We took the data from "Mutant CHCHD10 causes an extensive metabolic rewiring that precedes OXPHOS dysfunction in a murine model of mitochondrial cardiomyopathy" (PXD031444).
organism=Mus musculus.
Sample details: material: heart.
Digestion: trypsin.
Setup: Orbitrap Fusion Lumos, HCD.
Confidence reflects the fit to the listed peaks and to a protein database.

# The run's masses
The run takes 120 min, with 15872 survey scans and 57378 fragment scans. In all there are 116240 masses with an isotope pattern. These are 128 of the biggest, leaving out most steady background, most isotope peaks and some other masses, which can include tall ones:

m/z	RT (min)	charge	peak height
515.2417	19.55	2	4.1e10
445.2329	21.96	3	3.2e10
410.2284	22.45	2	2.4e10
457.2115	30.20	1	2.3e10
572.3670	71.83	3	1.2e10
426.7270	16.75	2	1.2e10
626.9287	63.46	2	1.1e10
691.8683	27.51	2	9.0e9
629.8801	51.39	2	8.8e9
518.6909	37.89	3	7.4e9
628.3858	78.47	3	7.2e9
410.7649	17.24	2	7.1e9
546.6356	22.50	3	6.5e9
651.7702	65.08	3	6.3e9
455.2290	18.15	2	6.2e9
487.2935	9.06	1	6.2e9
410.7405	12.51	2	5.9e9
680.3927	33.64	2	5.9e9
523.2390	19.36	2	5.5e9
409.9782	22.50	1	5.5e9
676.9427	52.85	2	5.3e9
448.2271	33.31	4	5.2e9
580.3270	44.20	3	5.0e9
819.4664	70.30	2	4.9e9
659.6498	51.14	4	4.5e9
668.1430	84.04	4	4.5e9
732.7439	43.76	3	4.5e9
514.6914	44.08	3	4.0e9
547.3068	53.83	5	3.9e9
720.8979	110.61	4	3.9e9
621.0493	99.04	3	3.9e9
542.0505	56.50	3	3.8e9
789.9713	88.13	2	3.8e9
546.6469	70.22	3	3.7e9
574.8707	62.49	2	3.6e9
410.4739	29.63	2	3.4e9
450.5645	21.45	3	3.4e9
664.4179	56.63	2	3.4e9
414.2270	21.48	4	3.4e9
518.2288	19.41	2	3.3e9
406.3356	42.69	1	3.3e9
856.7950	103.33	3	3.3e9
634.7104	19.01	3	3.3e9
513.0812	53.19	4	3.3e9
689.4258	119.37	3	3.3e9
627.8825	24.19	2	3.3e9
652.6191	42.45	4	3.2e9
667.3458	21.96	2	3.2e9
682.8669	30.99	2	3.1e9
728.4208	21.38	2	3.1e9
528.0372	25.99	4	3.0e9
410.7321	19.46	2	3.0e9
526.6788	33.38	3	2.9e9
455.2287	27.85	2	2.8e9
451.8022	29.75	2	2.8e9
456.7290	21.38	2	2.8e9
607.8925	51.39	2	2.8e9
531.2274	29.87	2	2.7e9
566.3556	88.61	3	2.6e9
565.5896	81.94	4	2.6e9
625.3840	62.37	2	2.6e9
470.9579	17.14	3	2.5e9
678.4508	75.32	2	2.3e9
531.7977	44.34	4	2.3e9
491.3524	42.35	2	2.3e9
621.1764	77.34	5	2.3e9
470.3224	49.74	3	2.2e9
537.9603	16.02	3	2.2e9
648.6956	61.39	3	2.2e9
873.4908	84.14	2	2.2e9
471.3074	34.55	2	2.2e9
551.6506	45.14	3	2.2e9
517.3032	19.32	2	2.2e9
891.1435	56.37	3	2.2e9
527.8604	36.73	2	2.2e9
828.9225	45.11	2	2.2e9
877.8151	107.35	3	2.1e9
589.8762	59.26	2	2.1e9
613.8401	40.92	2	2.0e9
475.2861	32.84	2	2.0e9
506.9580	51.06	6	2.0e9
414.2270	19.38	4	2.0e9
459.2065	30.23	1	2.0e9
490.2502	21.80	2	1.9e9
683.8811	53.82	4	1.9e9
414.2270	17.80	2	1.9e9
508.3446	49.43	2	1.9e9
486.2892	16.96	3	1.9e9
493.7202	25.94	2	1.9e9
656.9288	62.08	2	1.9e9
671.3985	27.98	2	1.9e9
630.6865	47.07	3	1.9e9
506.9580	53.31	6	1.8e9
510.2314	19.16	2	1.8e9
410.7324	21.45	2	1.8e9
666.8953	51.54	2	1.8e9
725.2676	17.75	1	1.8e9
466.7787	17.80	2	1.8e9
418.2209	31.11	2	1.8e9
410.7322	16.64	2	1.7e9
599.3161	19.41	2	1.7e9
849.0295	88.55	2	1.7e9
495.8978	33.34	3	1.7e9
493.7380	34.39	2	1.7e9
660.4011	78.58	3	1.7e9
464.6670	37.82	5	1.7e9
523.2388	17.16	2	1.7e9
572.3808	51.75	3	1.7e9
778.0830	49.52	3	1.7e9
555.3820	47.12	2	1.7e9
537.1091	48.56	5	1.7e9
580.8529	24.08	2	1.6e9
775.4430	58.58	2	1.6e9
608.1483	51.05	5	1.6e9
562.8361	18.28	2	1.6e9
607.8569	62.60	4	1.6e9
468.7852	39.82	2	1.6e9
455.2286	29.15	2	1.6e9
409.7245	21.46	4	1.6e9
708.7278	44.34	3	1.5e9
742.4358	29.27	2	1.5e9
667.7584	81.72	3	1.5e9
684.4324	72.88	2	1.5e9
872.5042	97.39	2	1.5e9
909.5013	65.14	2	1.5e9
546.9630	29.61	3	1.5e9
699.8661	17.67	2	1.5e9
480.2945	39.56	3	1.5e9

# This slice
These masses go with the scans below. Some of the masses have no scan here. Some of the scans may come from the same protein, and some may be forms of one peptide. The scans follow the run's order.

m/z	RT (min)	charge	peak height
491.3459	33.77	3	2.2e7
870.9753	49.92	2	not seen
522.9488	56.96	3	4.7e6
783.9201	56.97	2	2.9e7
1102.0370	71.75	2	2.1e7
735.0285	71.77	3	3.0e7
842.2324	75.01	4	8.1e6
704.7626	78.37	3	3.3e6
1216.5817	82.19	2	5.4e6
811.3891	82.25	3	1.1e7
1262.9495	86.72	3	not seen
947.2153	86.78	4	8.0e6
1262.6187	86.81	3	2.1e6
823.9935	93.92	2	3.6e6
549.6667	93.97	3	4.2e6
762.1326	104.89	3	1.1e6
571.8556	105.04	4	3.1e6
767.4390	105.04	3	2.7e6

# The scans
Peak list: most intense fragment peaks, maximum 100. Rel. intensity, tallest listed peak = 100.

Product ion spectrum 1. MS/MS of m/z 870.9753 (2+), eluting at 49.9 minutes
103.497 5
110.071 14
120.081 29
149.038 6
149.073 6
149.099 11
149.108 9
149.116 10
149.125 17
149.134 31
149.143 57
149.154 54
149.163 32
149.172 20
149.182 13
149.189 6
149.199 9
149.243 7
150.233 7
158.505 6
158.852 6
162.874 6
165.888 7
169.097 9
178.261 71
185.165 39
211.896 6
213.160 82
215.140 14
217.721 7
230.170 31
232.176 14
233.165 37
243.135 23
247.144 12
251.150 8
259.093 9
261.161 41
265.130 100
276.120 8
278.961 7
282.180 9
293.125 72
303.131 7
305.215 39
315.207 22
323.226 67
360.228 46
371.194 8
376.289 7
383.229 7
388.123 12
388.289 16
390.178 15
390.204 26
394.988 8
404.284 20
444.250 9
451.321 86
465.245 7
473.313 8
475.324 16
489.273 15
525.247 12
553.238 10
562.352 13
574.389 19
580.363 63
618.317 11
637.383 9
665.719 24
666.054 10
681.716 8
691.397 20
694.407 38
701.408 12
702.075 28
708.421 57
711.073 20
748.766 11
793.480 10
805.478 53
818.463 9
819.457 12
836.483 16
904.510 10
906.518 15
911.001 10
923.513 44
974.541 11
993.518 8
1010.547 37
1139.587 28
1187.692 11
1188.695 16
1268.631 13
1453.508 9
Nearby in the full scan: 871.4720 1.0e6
Interpretation: IVFLEESSQQEK[TMTpro], confident
Assigned peaks: 120.081 immonium F; 185.165 a2; 213.160 b2; 303.131 int(SSQ); 305.215 tag ion; 360.228 b3; 390.204 int(FLE); 451.321 y1; 473.313 b4; 489.273 int(VFLE); 562.352 y2-H2O; 580.363 y2; 691.397 y3-NH3; 708.421 y3; 818.463 y4-H2O; 819.457 y4-NH3; 836.483 y4; 923.513 y5; 993.518 y6-NH3; 1010.547 y6; 1139.587 y7; 1268.631 y8

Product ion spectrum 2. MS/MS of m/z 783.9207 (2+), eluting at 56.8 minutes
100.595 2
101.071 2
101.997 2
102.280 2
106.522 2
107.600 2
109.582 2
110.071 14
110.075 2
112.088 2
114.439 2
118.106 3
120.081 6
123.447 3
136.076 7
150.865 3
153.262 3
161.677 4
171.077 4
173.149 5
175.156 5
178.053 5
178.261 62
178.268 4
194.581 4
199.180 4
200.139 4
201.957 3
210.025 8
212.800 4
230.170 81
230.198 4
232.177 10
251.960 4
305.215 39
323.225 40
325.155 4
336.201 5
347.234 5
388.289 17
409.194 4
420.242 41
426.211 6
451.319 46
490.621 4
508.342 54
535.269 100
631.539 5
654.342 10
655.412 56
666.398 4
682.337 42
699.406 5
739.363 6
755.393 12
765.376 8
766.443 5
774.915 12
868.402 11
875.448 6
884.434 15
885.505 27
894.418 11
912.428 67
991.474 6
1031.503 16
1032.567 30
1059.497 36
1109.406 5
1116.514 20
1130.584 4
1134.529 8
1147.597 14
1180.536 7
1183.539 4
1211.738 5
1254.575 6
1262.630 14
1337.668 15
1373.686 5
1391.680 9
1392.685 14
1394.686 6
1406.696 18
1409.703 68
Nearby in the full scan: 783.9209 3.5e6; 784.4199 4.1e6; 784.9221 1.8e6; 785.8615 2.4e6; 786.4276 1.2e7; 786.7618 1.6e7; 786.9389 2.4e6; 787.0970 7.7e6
Interpretation: [TMTpro]-DDFTEFGK[TMTpro], confident
Assigned peaks: 120.081 immonium F; 305.215 tag ion; 420.242 b1; 451.319 y1; 508.342 y2; 535.269 b2; 654.342 a3; 655.412 y3; 682.337 b3; 765.376 b4-H2O; 766.443 y4-H2O; 774.915 parent-H2O 2+; 884.434 a5; 885.505 y5; 894.418 b5-H2O; 912.428 b5; 1031.503 a6; 1032.567 y6; 1059.497 b6; 1116.514 b7; 1147.597 y7

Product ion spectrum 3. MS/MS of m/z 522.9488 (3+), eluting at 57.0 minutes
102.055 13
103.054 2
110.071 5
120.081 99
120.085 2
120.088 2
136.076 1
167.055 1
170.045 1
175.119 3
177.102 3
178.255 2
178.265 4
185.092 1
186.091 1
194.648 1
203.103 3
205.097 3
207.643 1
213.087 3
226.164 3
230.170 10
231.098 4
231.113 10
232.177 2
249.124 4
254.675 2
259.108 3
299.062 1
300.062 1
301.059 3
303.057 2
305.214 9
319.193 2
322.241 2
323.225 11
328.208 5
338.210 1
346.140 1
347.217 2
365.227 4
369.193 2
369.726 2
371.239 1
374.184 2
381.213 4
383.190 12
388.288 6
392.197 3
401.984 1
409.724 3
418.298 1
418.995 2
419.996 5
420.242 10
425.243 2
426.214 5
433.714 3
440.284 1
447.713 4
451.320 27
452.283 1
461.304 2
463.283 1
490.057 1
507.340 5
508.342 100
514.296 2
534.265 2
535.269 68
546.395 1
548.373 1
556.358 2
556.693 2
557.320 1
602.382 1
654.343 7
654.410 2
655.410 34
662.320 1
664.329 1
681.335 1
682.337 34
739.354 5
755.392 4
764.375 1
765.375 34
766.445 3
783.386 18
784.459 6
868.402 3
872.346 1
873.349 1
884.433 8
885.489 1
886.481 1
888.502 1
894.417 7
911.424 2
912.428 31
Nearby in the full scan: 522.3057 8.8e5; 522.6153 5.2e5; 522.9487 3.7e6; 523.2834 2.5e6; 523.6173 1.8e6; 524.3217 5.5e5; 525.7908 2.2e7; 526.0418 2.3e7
Same neutral mass as scan 2, in a different charge state and at about the same time. Recurring here: that scan's b1, b2, b3, b5, y1, y2 and y3.
Interpretation: [TMTpro]-DDFTEFGK[TMTpro], confident
Assigned peaks: 102.055 immonium E; 120.081 immonium F; 177.102 int(FG-CO); 203.103 int(TE-CO); 205.097 int(FG); 213.087 int(TE-H2O); 226.164 y1 2+; 231.098 int(TE); 231.113 int(FT-H2O); 249.124 int(FT); 254.675 y2 2+; 305.214 tag ion; 328.208 y3 2+; 420.242 b1; 451.320 y1; 508.342 y2; 535.269 b2; 654.343 a3; 655.410 y3; 664.329 b3-H2O; 682.337 b3; 755.392 a4; 765.375 b4-H2O; 766.445 y4-H2O; 783.386 b4; 784.459 y4; 884.433 a5; 894.417 b5-H2O; 912.428 b5

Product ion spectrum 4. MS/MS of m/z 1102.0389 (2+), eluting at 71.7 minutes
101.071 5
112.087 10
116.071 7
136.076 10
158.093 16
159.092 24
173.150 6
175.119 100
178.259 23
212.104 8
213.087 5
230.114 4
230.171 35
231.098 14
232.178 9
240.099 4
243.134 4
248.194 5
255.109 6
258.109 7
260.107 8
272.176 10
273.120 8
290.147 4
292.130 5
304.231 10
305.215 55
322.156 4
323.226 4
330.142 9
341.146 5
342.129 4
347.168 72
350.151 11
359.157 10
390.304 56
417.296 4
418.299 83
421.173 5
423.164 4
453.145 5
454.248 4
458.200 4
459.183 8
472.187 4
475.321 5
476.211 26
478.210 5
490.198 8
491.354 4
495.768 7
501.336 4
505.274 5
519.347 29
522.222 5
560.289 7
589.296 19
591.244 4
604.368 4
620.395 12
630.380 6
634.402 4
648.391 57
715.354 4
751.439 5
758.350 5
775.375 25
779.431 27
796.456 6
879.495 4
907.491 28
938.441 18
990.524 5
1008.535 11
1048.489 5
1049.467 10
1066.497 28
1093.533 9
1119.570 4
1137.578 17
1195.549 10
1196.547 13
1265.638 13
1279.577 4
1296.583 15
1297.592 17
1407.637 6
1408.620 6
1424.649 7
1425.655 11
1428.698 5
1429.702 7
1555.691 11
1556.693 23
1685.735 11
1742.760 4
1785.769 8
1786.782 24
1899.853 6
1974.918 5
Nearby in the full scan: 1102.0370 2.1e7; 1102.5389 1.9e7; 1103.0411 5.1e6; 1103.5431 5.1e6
Interpretation: [TMTpro]-LTEMQTEQYWIEGDR, confident
Assigned peaks: 101.071 immonium Q; 112.087 immonium R-NH3; 136.076 immonium Y; 158.093 y1-NH3; 159.092 immonium W; 175.119 y1; 212.104 int(QT-H2O); 213.087 int(TE-H2O); 230.114 int(QT); 231.098 int(TE); 240.099 int(EQ-H2O); 243.134 int(IE); 258.109 int(EQ); 260.107 int(MQ); 273.120 y2-NH3; 290.147 y2; 292.130 int(QY); 305.215 tag ion; 322.156 int(YW-CO); 330.142 y3-NH3; 341.146 int(QTE-H2O); 347.168 y3; 350.151 int(YW); 359.157 int(QTE); 390.304 a1; 418.299 b1; 421.173 int(EQY); 458.200 y4-H2O; 459.183 y4-NH3; 476.211 y4; 478.210 int(QYW); 490.198 int(TEMQ); 491.354 a2; 501.336 b2-H2O; 519.347 b2; 522.222 int(TEQY); 589.296 y5; 620.395 a3; 630.380 b3-H2O; 648.391 b3; 751.439 a4; 758.350 y6-NH3; 775.375 y6; 779.431 b4; 879.495 a5; 907.491 b5; 938.441 y7; 990.524 b6-H2O; 1008.535 b6; 1048.489 y8-H2O; 1049.467 y8-NH3; 1066.497 y8; 1093.533 parent-NH3 2+; 1119.570 b7-H2O; 1137.578 b7; 1195.549 y9; 1196.547 y9 iso1; 1265.638 b8; 1296.583 y10; 1297.592 y10 iso1; 1424.649 y11; 1425.655 y11 iso1; 1428.698 b9; 1429.702 b9 iso1; 1555.691 y12; 1785.769 y14

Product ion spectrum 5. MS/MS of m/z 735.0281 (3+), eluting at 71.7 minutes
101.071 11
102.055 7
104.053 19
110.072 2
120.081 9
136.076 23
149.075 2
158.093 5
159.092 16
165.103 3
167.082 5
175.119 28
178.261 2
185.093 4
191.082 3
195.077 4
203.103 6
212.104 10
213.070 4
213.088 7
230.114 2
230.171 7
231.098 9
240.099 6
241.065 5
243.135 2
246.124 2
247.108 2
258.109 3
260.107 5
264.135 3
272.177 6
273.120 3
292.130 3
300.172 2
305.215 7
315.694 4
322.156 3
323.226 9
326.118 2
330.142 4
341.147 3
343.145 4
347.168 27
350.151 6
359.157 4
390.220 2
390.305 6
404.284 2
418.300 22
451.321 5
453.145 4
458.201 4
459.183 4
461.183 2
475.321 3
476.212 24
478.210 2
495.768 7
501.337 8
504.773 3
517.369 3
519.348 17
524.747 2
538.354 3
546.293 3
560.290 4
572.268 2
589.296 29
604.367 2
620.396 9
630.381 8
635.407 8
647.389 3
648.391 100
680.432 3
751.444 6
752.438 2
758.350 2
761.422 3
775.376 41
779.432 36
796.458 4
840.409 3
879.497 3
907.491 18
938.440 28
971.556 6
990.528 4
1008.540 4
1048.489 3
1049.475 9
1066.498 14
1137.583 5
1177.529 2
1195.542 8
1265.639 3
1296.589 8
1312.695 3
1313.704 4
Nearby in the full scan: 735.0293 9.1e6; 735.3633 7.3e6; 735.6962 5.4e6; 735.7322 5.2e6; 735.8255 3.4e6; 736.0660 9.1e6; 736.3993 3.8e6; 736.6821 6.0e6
The same neutral mass as scan 4, in a different charge state and at about the same time. The peaks in common include scan 4's y3, y4, y5, y6, y7, y8, y9 and y10.
Interpretation: [TMTpro]-LTEMQTEQYWIEGDR, confident
Assigned peaks: 101.071 immonium Q; 102.055 immonium E; 104.053 immonium M; 136.076 immonium Y; 158.093 y1-NH3; 159.092 immonium W; 175.119 y1; 203.103 int(TE-CO); 212.104 int(QT-H2O); 213.088 int(TE-H2O); 230.114 int(QT); 231.098 int(TE); 240.099 int(EQ-H2O); 243.135 int(IE); 258.109 int(EQ); 260.107 int(MQ); 264.135 int(QY-CO); 272.177 int(WI-CO); 273.120 y2-NH3; 292.130 int(QY); 300.172 int(WI); 305.215 tag ion; 322.156 int(YW-CO); 330.142 y3-NH3; 341.147 int(QTE-H2O); 347.168 y3; 350.151 int(YW); 359.157 int(QTE); 390.305 a1; 418.300 b1; 458.201 y4-H2O; 459.183 y4-NH3; 476.212 y4; 478.210 int(QYW); 501.337 b2-H2O; 519.348 b2; 524.747 y8-H2O 2+; 572.268 y5-NH3; 589.296 y5; 620.396 a3; 630.381 b3-H2O; 648.391 b3; 758.350 y6-NH3; 761.422 b4-H2O; 775.376 y6; 779.432 b4; 879.497 a5; 907.491 b5; 938.440 y7; 990.528 b6-H2O; 1008.540 b6; 1048.489 y8-H2O; 1049.475 y8-NH3; 1066.498 y8; 1137.583 b7; 1177.529 y9-H2O; 1195.542 y9; 1265.639 b8; 1296.589 y10

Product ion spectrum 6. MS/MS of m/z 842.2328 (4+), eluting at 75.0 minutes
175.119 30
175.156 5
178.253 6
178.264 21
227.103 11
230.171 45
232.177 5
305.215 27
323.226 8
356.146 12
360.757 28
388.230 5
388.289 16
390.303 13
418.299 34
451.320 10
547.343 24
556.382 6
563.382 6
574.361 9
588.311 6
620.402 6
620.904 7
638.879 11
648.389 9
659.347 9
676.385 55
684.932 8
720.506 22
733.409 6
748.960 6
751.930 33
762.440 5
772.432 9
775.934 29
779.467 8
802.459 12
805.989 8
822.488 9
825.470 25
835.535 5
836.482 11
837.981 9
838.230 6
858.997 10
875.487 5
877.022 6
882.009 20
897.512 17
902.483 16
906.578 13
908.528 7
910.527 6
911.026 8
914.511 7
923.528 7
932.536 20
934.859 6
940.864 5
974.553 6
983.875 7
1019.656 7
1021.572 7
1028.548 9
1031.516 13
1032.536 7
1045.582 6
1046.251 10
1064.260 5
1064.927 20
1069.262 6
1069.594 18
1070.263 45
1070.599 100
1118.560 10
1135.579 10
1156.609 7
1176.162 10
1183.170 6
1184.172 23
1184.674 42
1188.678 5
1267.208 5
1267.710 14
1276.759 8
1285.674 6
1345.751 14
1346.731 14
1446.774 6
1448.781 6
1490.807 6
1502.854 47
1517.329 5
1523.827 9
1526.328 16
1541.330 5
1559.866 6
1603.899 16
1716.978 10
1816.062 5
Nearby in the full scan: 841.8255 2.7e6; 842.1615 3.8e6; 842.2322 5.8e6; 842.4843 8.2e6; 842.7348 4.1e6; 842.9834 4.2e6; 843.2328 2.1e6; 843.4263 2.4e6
Interpretation: [TMTpro]-LEEPEESK[TMTpro]VLTPEEQLADK[TMTpro]LR, confident
Assigned peaks: 175.119 y1; 227.103 int(EP); 305.215 tag ion; 356.146 int(EEP); 360.757 y3 2+; 390.303 a1; 418.299 b1; 547.343 b2; 574.361 y7 2+; 638.879 y8 2+; 648.389 a3; 676.385 b3; 720.506 y3; 751.930 y10 2+; 775.934 b8 2+; 802.459 y11 2+; 825.470 b9 2+; 835.535 y4; 837.981 parent-NH3 4+; 838.230 parent-NH3 4+ iso1; 858.997 y12 2+; 875.487 int(PEESK[TMTpro]); 882.009 b10 2+; 897.512 y18 3+; 902.483 b5; 906.578 y5; 908.528 y13 2+; 923.528 b11-H2O 2+; 932.536 b11 2+; 974.553 int(PEESK[TMTpro]V); 1019.656 y6; 1031.516 b6; 1045.582 b13 2+; 1118.560 b7; 1276.759 y8; 1502.854 y10; 1603.899 y11; 1716.978 y12; 1816.062 y13

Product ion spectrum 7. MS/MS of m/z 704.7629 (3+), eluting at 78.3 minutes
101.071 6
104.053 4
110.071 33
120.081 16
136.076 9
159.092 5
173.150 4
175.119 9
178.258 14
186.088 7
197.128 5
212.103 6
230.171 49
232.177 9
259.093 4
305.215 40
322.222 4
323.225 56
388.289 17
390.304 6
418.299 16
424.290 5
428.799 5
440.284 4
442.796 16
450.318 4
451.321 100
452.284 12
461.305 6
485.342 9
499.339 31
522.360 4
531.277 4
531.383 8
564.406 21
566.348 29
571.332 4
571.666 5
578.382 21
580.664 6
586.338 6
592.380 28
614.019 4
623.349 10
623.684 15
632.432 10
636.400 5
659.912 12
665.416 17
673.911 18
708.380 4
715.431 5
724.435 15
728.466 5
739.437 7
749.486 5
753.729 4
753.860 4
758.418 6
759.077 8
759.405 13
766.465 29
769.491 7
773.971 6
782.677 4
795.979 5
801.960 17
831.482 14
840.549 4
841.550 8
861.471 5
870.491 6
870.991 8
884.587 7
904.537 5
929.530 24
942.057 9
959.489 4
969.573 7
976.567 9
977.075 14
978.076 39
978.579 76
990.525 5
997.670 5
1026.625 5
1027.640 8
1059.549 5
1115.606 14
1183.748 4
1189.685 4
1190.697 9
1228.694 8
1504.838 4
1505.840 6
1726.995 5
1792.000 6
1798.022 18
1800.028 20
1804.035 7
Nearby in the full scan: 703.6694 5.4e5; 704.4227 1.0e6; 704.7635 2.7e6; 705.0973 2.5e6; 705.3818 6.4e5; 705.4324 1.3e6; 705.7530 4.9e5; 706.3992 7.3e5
Interpretation: [TMTpro]-FK[TMTpro]LWYTVDK[TMTpro], confident
Assigned peaks: 120.081 immonium F; 136.076 immonium Y; 159.092 immonium W; 305.215 tag ion; 424.290 a1; 442.796 b2 2+; 451.321 y1; 452.284 b1; 499.339 b3 2+; 566.348 y2; 592.380 b4 2+; 665.416 y3; 673.911 b5 2+; 715.431 b6-H2O 2+; 724.435 b6 2+; 766.465 y4; 773.971 b7 2+; 831.482 b8 2+; 884.587 b2; 929.530 y5; 997.670 b3; 1115.606 y6; 1183.748 b4; 1228.694 y7

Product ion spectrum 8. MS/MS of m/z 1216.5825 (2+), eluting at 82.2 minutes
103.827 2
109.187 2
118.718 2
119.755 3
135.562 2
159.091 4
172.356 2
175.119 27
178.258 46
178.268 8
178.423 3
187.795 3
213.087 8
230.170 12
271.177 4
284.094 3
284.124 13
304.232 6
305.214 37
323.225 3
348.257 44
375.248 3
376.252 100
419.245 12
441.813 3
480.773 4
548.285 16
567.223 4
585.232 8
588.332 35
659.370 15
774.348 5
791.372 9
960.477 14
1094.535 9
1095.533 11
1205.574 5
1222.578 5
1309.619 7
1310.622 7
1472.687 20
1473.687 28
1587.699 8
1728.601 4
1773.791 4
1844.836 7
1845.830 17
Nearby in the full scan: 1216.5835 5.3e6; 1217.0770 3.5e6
Interpretation: [TMTpro]-APDAWDYSQGFVNEEMIR, confident
Assigned peaks: 159.091 immonium W; 175.119 y1; 213.087 int(PD); 271.177 y2-NH3; 284.124 int(PDA); 305.214 tag ion; 348.257 a1; 376.252 b1; 419.245 y3; 548.285 y4; 585.232 int(PDAWD); 588.332 b3; 659.370 b4; 774.348 y6-NH3; 791.372 y6; 960.477 b6; 1094.535 y9; 1095.533 y9 iso1; 1205.574 y10-NH3; 1222.578 y10; 1309.619 y11; 1310.622 y11 iso1; 1472.687 y12; 1473.687 y12 iso1; 1587.699 y13; 1773.791 y14; 1844.836 y15

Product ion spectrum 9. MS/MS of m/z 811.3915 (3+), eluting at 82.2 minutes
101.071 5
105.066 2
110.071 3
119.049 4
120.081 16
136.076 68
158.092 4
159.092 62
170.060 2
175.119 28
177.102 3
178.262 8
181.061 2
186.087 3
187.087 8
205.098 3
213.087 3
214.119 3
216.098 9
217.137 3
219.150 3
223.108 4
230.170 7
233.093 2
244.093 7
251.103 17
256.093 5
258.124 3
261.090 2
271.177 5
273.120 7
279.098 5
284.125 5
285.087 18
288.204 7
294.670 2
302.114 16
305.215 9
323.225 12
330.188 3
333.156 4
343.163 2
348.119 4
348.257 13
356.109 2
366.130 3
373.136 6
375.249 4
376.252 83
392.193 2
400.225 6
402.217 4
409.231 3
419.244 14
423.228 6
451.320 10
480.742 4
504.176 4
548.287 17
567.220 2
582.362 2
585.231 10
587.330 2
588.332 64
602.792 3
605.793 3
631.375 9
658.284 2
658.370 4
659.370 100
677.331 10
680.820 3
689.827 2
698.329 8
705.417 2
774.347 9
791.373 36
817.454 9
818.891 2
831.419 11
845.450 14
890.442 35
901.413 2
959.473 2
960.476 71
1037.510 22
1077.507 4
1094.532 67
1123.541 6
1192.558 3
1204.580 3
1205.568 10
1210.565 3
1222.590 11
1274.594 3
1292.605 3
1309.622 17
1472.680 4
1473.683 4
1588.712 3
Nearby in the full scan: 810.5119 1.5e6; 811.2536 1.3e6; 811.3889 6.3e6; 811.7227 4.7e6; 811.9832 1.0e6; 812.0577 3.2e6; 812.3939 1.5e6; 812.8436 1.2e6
The same neutral mass as scan 8, in a different charge state and at about the same time. Shared peaks include scan 8's y1, y3, y4, y6, y9, y10, y11 and y12.
Interpretation: [TMTpro]-APDAWDYSQGFVNEEMIR, confident
Assigned peaks: 101.071 immonium Q; 120.081 immonium F; 136.076 immonium Y; 158.092 y1-NH3; 159.092 immonium W; 175.119 y1; 177.102 int(GF-CO); 186.087 int(QG); 205.098 int(GF); 213.087 int(PD); 214.119 int(VN); 216.098 int(SQ); 223.108 int(YS-CO); 233.093 int(YS-H2O); 244.093 int(NE); 251.103 int(YS); 258.124 int(AW); 261.090 int(EM); 271.177 y2-NH3; 273.120 int(SQG); 279.098 int(DY); 284.125 int(PDA); 288.204 y2; 302.114 int(WD); 305.215 tag ion; 333.156 int(QGF); 343.163 int(VNE); 348.119 int(DYS-H2O); 348.257 a1; 366.130 int(DYS); 373.136 int(NEE); 376.252 b1; 402.217 y3-NH3; 419.244 y3; 504.176 int(NEEM); 548.287 y4; 585.231 int(PDAWD); 588.332 b3; 602.792 y10-H2O 2+; 631.375 a4; 659.370 b4; 677.331 y5; 774.347 y6-NH3; 791.373 y6; 817.454 a5; 845.450 b5; 890.442 y7; 960.476 b6; 1037.510 y8; 1077.507 y9-NH3; 1094.532 y9; 1123.541 b7; 1192.558 b8-H2O; 1204.580 y10-H2O; 1205.568 y10-NH3; 1210.565 b8; 1222.590 y10; 1292.605 y11-NH3; 1309.622 y11; 1472.680 y12; 1473.683 y12 iso1

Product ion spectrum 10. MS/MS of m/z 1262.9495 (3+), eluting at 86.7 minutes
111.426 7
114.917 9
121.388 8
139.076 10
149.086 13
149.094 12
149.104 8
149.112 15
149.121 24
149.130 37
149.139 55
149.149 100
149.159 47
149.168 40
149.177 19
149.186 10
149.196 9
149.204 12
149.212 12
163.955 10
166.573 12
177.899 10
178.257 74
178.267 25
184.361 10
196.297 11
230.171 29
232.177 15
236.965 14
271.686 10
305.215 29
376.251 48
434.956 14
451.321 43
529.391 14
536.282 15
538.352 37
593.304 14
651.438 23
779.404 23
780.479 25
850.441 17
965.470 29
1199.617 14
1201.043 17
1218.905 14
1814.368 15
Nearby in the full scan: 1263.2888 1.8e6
Interpretation: [TMTpro]-AC[Carbamidomethyl]GSVADC[Carbamidomethyl]TFEELC[Carbamidomethyl]ERPLGASDYLELSK[TMTpro] picked at isotope +1, fairly confident
Assigned peaks: 305.215 tag ion; 376.251 b1; 451.321 y1; 536.282 b2; 538.352 y2; 593.304 b3; 651.438 y3; 779.404 b5; 780.479 y4; 850.441 b6; 965.470 b7

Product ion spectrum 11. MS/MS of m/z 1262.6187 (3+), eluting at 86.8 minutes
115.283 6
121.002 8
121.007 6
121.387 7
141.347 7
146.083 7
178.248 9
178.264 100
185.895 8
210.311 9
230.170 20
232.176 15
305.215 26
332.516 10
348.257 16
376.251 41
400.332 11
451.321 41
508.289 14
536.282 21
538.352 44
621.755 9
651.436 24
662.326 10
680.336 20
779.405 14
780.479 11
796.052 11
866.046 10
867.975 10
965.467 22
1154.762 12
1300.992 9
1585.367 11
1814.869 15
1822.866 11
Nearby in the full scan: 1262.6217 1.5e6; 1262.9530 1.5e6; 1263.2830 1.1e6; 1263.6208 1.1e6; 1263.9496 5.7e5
Interpretation: [TMTpro]-AC[Carbamidomethyl]GSVADC[Carbamidomethyl]TFEELC[Carbamidomethyl]ERPLGASDYLELSK[TMTpro], fairly confident
Assigned peaks: 305.215 tag ion; 348.257 a1; 376.251 b1; 451.321 y1; 508.289 a2; 536.282 b2; 538.352 y2; 651.436 y3; 662.326 b4-H2O; 680.336 b4; 779.405 b5; 780.479 y4; 965.467 b7

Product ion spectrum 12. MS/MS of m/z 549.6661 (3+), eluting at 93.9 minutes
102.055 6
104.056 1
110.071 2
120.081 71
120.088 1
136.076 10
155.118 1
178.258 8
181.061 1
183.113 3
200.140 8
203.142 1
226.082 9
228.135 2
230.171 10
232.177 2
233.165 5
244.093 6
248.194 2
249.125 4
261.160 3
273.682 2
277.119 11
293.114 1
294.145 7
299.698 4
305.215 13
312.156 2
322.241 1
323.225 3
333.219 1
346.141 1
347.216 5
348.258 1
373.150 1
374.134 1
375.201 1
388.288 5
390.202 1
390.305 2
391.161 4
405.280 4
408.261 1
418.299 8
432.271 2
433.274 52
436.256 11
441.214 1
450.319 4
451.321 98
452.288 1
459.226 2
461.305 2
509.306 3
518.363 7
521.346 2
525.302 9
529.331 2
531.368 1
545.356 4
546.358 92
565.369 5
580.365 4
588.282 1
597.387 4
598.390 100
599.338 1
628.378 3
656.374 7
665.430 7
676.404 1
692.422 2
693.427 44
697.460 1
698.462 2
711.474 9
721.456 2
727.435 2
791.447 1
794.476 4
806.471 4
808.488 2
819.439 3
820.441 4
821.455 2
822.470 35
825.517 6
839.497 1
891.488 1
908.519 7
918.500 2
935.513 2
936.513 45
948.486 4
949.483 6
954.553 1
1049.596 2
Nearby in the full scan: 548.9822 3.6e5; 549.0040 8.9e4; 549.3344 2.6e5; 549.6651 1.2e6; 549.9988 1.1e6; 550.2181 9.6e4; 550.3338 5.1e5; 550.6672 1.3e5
Interpretation: [TMTpro]-QLFENLFK[TMTpro], confident
Assigned peaks: 102.055 immonium E; 120.081 immonium F; 200.140 int(NL-CO); 226.082 int(EN-H2O); 228.135 int(NL); 233.165 int(LF-CO); 244.093 int(EN); 249.125 int(FE-CO); 261.160 int(LF); 277.119 int(FE); 299.698 y2 2+; 305.215 tag ion; 373.150 int(FEN-H2O); 375.201 int(NLF); 390.202 int(LFE); 391.161 int(FEN); 405.280 a1; 433.274 b1; 451.321 y1; 518.363 a2; 529.331 b2-NH3; 546.358 b2; 598.390 y2; 665.430 a3; 676.404 b3-NH3; 693.427 b3; 711.474 y3; 794.476 a4; 808.488 y4-NH3; 822.470 b4; 825.517 y4; 908.519 a5; 918.500 b5-H2O; 936.513 b5; 954.553 y5; 1049.596 b6
Probable co-eluting peptide: [TMTpro]-FGFYEVFK[TMTpro], 3+, precursor 548.98. Ions: 509.306 b2; 656.374 b3; 697.460 y3; 819.439 b4; 948.486 b5

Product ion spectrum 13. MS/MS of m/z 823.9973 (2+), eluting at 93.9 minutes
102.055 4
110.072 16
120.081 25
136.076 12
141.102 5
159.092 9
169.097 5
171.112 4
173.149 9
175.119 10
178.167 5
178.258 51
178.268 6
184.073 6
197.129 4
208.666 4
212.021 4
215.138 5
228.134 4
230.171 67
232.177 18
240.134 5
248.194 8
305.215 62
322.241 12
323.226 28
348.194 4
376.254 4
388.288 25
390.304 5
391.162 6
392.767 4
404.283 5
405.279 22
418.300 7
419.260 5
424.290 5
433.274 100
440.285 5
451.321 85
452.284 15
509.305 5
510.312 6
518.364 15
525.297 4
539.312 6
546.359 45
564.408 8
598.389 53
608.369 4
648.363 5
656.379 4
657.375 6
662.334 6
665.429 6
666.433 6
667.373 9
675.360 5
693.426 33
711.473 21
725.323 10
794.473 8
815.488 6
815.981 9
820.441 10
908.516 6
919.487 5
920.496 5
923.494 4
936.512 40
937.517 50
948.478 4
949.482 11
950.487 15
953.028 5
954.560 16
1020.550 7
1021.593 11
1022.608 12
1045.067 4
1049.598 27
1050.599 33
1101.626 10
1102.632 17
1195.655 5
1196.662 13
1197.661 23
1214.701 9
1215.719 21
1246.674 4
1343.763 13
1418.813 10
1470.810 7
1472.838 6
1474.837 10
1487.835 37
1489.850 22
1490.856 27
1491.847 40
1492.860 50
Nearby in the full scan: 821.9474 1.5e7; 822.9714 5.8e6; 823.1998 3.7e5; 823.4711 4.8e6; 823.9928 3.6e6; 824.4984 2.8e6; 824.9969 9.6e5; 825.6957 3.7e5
Same neutral mass as scan 12, at another charge and at about the same time. Recurring here: scan 12's b2, b3, b5, b6, y1, y2, y3 and y5.
Interpretation: [TMTpro]-QLFENLFK[TMTpro], confident
Assigned peaks: 102.055 immonium E; 120.081 immonium F; 305.215 tag ion; 391.162 int(FEN); 405.279 a1; 433.274 b1; 451.321 y1; 518.364 a2; 546.359 b2; 598.389 y2; 665.429 a3; 693.426 b3; 711.473 y3; 908.516 a5; 919.487 b5-NH3; 920.496 b5-NH3 iso1; 936.512 b5; 954.560 y5; 1049.598 b6; 1050.599 b6 iso1; 1101.626 y6; 1196.662 b7

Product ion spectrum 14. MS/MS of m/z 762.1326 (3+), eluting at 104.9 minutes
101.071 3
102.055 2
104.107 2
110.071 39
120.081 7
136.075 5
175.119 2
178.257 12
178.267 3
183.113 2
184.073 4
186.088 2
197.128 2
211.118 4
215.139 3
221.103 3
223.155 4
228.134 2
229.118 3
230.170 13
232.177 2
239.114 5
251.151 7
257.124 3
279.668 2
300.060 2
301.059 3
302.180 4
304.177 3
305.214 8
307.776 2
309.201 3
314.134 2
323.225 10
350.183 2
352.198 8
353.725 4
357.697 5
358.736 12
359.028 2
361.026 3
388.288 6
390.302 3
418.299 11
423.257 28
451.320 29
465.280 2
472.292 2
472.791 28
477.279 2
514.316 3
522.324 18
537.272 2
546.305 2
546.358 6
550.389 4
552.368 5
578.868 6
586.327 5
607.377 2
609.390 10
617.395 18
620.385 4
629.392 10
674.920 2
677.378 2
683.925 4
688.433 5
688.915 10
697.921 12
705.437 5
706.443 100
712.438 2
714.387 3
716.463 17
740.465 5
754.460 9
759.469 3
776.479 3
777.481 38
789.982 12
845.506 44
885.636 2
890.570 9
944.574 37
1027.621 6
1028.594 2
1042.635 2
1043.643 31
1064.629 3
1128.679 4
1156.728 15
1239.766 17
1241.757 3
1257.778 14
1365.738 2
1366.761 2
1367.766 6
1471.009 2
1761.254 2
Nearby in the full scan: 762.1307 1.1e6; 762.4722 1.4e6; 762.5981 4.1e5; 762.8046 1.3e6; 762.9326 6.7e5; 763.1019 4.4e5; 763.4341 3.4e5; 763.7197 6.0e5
Interpretation: [TMTpro]-LQAVEVVITHLAPGTK[TMTpro], confident
Assigned peaks: 101.071 immonium Q; 102.055 immonium E; 110.071 immonium H; 197.128 int(IT-H2O); 211.118 int(TH-CO); 215.139 int(IT); 221.103 int(TH-H2O); 223.155 int(HL-CO); 229.118 int(VE); 239.114 int(TH); 251.151 int(HL); 305.214 tag ion; 352.198 int(ITH); 353.725 y4 2+; 390.302 a1; 418.299 b1; 451.320 y1; 465.280 int(ITHL); 514.316 y7 2+; 546.358 b2; 552.368 y2; 609.390 y3; 617.395 b3; 688.433 y4-H2O; 688.915 b10-H2O 2+; 697.921 b10 2+; 706.443 y4; 716.463 b4; 754.460 b11 2+; 759.469 y5-H2O; 777.481 y5; 789.982 b12 2+; 845.506 b5; 890.570 y6; 944.574 b6; 1027.621 y7; 1043.643 b7; 1128.679 y8; 1156.728 b8; 1239.766 b9-H2O; 1241.757 y9; 1257.778 b9

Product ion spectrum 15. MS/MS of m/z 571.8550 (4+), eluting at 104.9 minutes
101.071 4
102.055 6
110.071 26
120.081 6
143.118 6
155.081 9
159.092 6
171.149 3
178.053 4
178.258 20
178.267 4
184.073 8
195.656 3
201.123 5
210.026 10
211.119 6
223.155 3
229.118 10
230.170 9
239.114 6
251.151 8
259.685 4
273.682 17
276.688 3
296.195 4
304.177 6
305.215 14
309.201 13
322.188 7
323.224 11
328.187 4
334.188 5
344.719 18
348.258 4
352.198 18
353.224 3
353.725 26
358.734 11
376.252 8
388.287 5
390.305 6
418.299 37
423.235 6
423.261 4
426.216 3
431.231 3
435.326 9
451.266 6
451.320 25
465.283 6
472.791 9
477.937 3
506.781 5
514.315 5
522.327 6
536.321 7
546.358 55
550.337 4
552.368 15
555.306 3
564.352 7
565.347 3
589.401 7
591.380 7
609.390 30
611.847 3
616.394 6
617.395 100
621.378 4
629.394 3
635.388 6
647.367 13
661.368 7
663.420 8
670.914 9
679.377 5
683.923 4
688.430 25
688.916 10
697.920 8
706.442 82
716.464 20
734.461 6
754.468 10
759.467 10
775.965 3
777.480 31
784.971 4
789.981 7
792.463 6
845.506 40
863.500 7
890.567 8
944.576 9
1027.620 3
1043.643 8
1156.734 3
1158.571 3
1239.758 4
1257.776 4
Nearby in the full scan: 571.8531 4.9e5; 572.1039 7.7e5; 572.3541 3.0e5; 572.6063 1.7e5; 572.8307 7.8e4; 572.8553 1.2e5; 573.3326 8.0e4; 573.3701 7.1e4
The same neutral mass as scan 14, in a different charge state and at about the same time. The peaks in common include that scan's y2, y3, y4, y4 2+, y5, y6, y7 and y7 2+.
Interpretation: [TMTpro]-LQAVEVVITHLAPGTK[TMTpro], confident
Assigned peaks: 101.071 immonium Q; 102.055 immonium E; 110.071 immonium H; 155.081 int(PG); 201.123 int(VE-CO); 211.119 int(TH-CO); 223.155 int(HL-CO); 229.118 int(VE); 239.114 int(TH); 251.151 int(HL); 276.688 y2 2+; 296.195 y3-H2O 2+; 305.215 tag ion; 322.188 int(HLA); 328.187 int(VEV); 334.188 int(ITH-H2O); 344.719 y4-H2O 2+; 352.198 int(ITH); 353.725 y4 2+; 390.305 a1; 418.299 b1; 423.235 int(THLA); 451.266 int(VITH); 451.320 y1; 465.283 int(ITHL); 514.315 y7 2+; 546.358 b2; 552.368 y2; 589.401 a3; 591.380 y3-H2O; 609.390 y3; 617.395 b3; 621.378 y9 2+; 670.914 y10 2+; 688.430 y4-H2O; 688.916 b10-H2O 2+; 697.920 b10 2+; 706.442 y4; 716.464 b4; 754.468 b11 2+; 759.467 y5-H2O; 775.965 y12-H2O 2+; 777.480 y5; 784.971 y12 2+; 789.981 b12 2+; 845.506 b5; 890.567 y6; 944.576 b6; 1027.620 y7; 1043.643 b7; 1156.734 b8; 1239.758 b9-H2O; 1257.776 b9

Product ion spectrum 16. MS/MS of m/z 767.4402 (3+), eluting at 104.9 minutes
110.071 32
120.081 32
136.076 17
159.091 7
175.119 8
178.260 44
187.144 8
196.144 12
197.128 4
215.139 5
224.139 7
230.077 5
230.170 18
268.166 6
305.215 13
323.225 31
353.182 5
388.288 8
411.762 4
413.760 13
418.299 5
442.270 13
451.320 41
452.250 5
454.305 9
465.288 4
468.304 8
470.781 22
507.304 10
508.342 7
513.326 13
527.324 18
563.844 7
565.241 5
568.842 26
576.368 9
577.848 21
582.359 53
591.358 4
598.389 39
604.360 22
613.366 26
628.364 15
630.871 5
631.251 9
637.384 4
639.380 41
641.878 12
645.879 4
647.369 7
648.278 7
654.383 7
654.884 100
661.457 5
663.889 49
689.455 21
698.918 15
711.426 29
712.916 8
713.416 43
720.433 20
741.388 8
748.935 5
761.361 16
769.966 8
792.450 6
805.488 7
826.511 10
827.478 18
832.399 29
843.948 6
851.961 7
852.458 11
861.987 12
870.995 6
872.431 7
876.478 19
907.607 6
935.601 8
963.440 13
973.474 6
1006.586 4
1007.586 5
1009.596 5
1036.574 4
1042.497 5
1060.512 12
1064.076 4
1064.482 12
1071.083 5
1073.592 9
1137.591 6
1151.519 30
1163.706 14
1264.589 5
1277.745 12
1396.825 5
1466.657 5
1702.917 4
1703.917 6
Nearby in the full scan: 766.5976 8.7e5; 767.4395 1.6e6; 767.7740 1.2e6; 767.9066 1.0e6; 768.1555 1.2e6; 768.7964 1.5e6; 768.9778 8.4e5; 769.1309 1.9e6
Interpretation: [TMTpro]-RFITLIDNFYDFK[TMTpro], confident
Assigned peaks: 120.081 immonium F; 136.076 immonium Y; 305.215 tag ion; 411.762 b4 2+; 451.320 y1; 468.304 b5 2+; 582.359 b7 2+; 591.358 b2-NH3; 598.389 y2; 630.871 b8-NH3 2+; 639.380 b8 2+; 712.916 b9 2+; 713.416 y3; 805.488 b4-NH3; 851.961 b11 2+; 852.458 b11 2+ iso1; 876.478 y4; 907.607 a5; 935.601 b5; 1137.591 y6; 1163.706 b7; 1277.745 b8; 1702.917 b11; 1703.917 b11 iso1

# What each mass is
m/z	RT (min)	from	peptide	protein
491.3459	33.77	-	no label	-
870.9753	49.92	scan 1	IVFLEESSQQEK[TMTpro]	Gda
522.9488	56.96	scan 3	[TMTpro]-DDFTEFGK[TMTpro]	Eif3j1 (or a close relative)
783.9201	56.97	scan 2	[TMTpro]-DDFTEFGK[TMTpro]	Eif3j1 (or a close relative)
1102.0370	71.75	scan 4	[TMTpro]-LTEMQTEQYWIEGDR	Afg1l
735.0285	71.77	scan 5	[TMTpro]-LTEMQTEQYWIEGDR	Afg1l
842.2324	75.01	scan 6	[TMTpro]-LEEPEESK[TMTpro]VLTPEEQLADK[TMTpro]LR	Eif3j1 (or a close relative)
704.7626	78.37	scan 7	[TMTpro]-FK[TMTpro]LWYTVDK[TMTpro]	Cyb5r3
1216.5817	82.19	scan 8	[TMTpro]-APDAWDYSQGFVNEEMIR	Cyb5r3
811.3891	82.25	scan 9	[TMTpro]-APDAWDYSQGFVNEEMIR	Cyb5r3
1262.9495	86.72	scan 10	[TMTpro]-AC[Carbamidomethyl]GSVADC[Carbamidomethyl]TFEELC[Carbamidomethyl]ERPLGASDYLELSK[TMTpro] picked at isotope +1	Afg1l
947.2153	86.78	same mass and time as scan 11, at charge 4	[TMTpro]-AC[Carbamidomethyl]GSVADC[Carbamidomethyl]TFEELC[Carbamidomethyl]ERPLGASDYLELSK[TMTpro]	Afg1l
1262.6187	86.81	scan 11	[TMTpro]-AC[Carbamidomethyl]GSVADC[Carbamidomethyl]TFEELC[Carbamidomethyl]ERPLGASDYLELSK[TMTpro]	Afg1l
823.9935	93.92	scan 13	[TMTpro]-QLFENLFK[TMTpro]	Afg1l
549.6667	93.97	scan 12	[TMTpro]-QLFENLFK[TMTpro]	Afg1l
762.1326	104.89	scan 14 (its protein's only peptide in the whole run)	[TMTpro]-LQAVEVVITHLAPGTK[TMTpro]	Carhsp1 (rests on one peptide)
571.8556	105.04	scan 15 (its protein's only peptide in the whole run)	[TMTpro]-LQAVEVVITHLAPGTK[TMTpro]	Carhsp1 (rests on one peptide)
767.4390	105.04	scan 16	[TMTpro]-RFITLIDNFYDFK[TMTpro]	Afg1l

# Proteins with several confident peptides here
- Scans 2, 3 and 6: 2 peptides of Eukaryotic translation initiation factor 3 subunit J-A (Eif3j1, Q3UGC7). These scans cover residues 102-122 and 157-164 of its 261 residues. Each could also come from a close relative.
- Scans 4, 5, 10, 11, 12, 13 and 16: 4 peptides of AFG1-like ATPase (Afg1l, Q3V384). These scans cover residues 228-235, 339-366, 389-401 and 463-477 of its 480 residues.
- Scans 7, 8 and 9: 2 peptides of NADH-cytochrome b5 reductase 3 (Cyb5r3, Q9DCN2). These scans cover residues 233-259 of its 301 residues.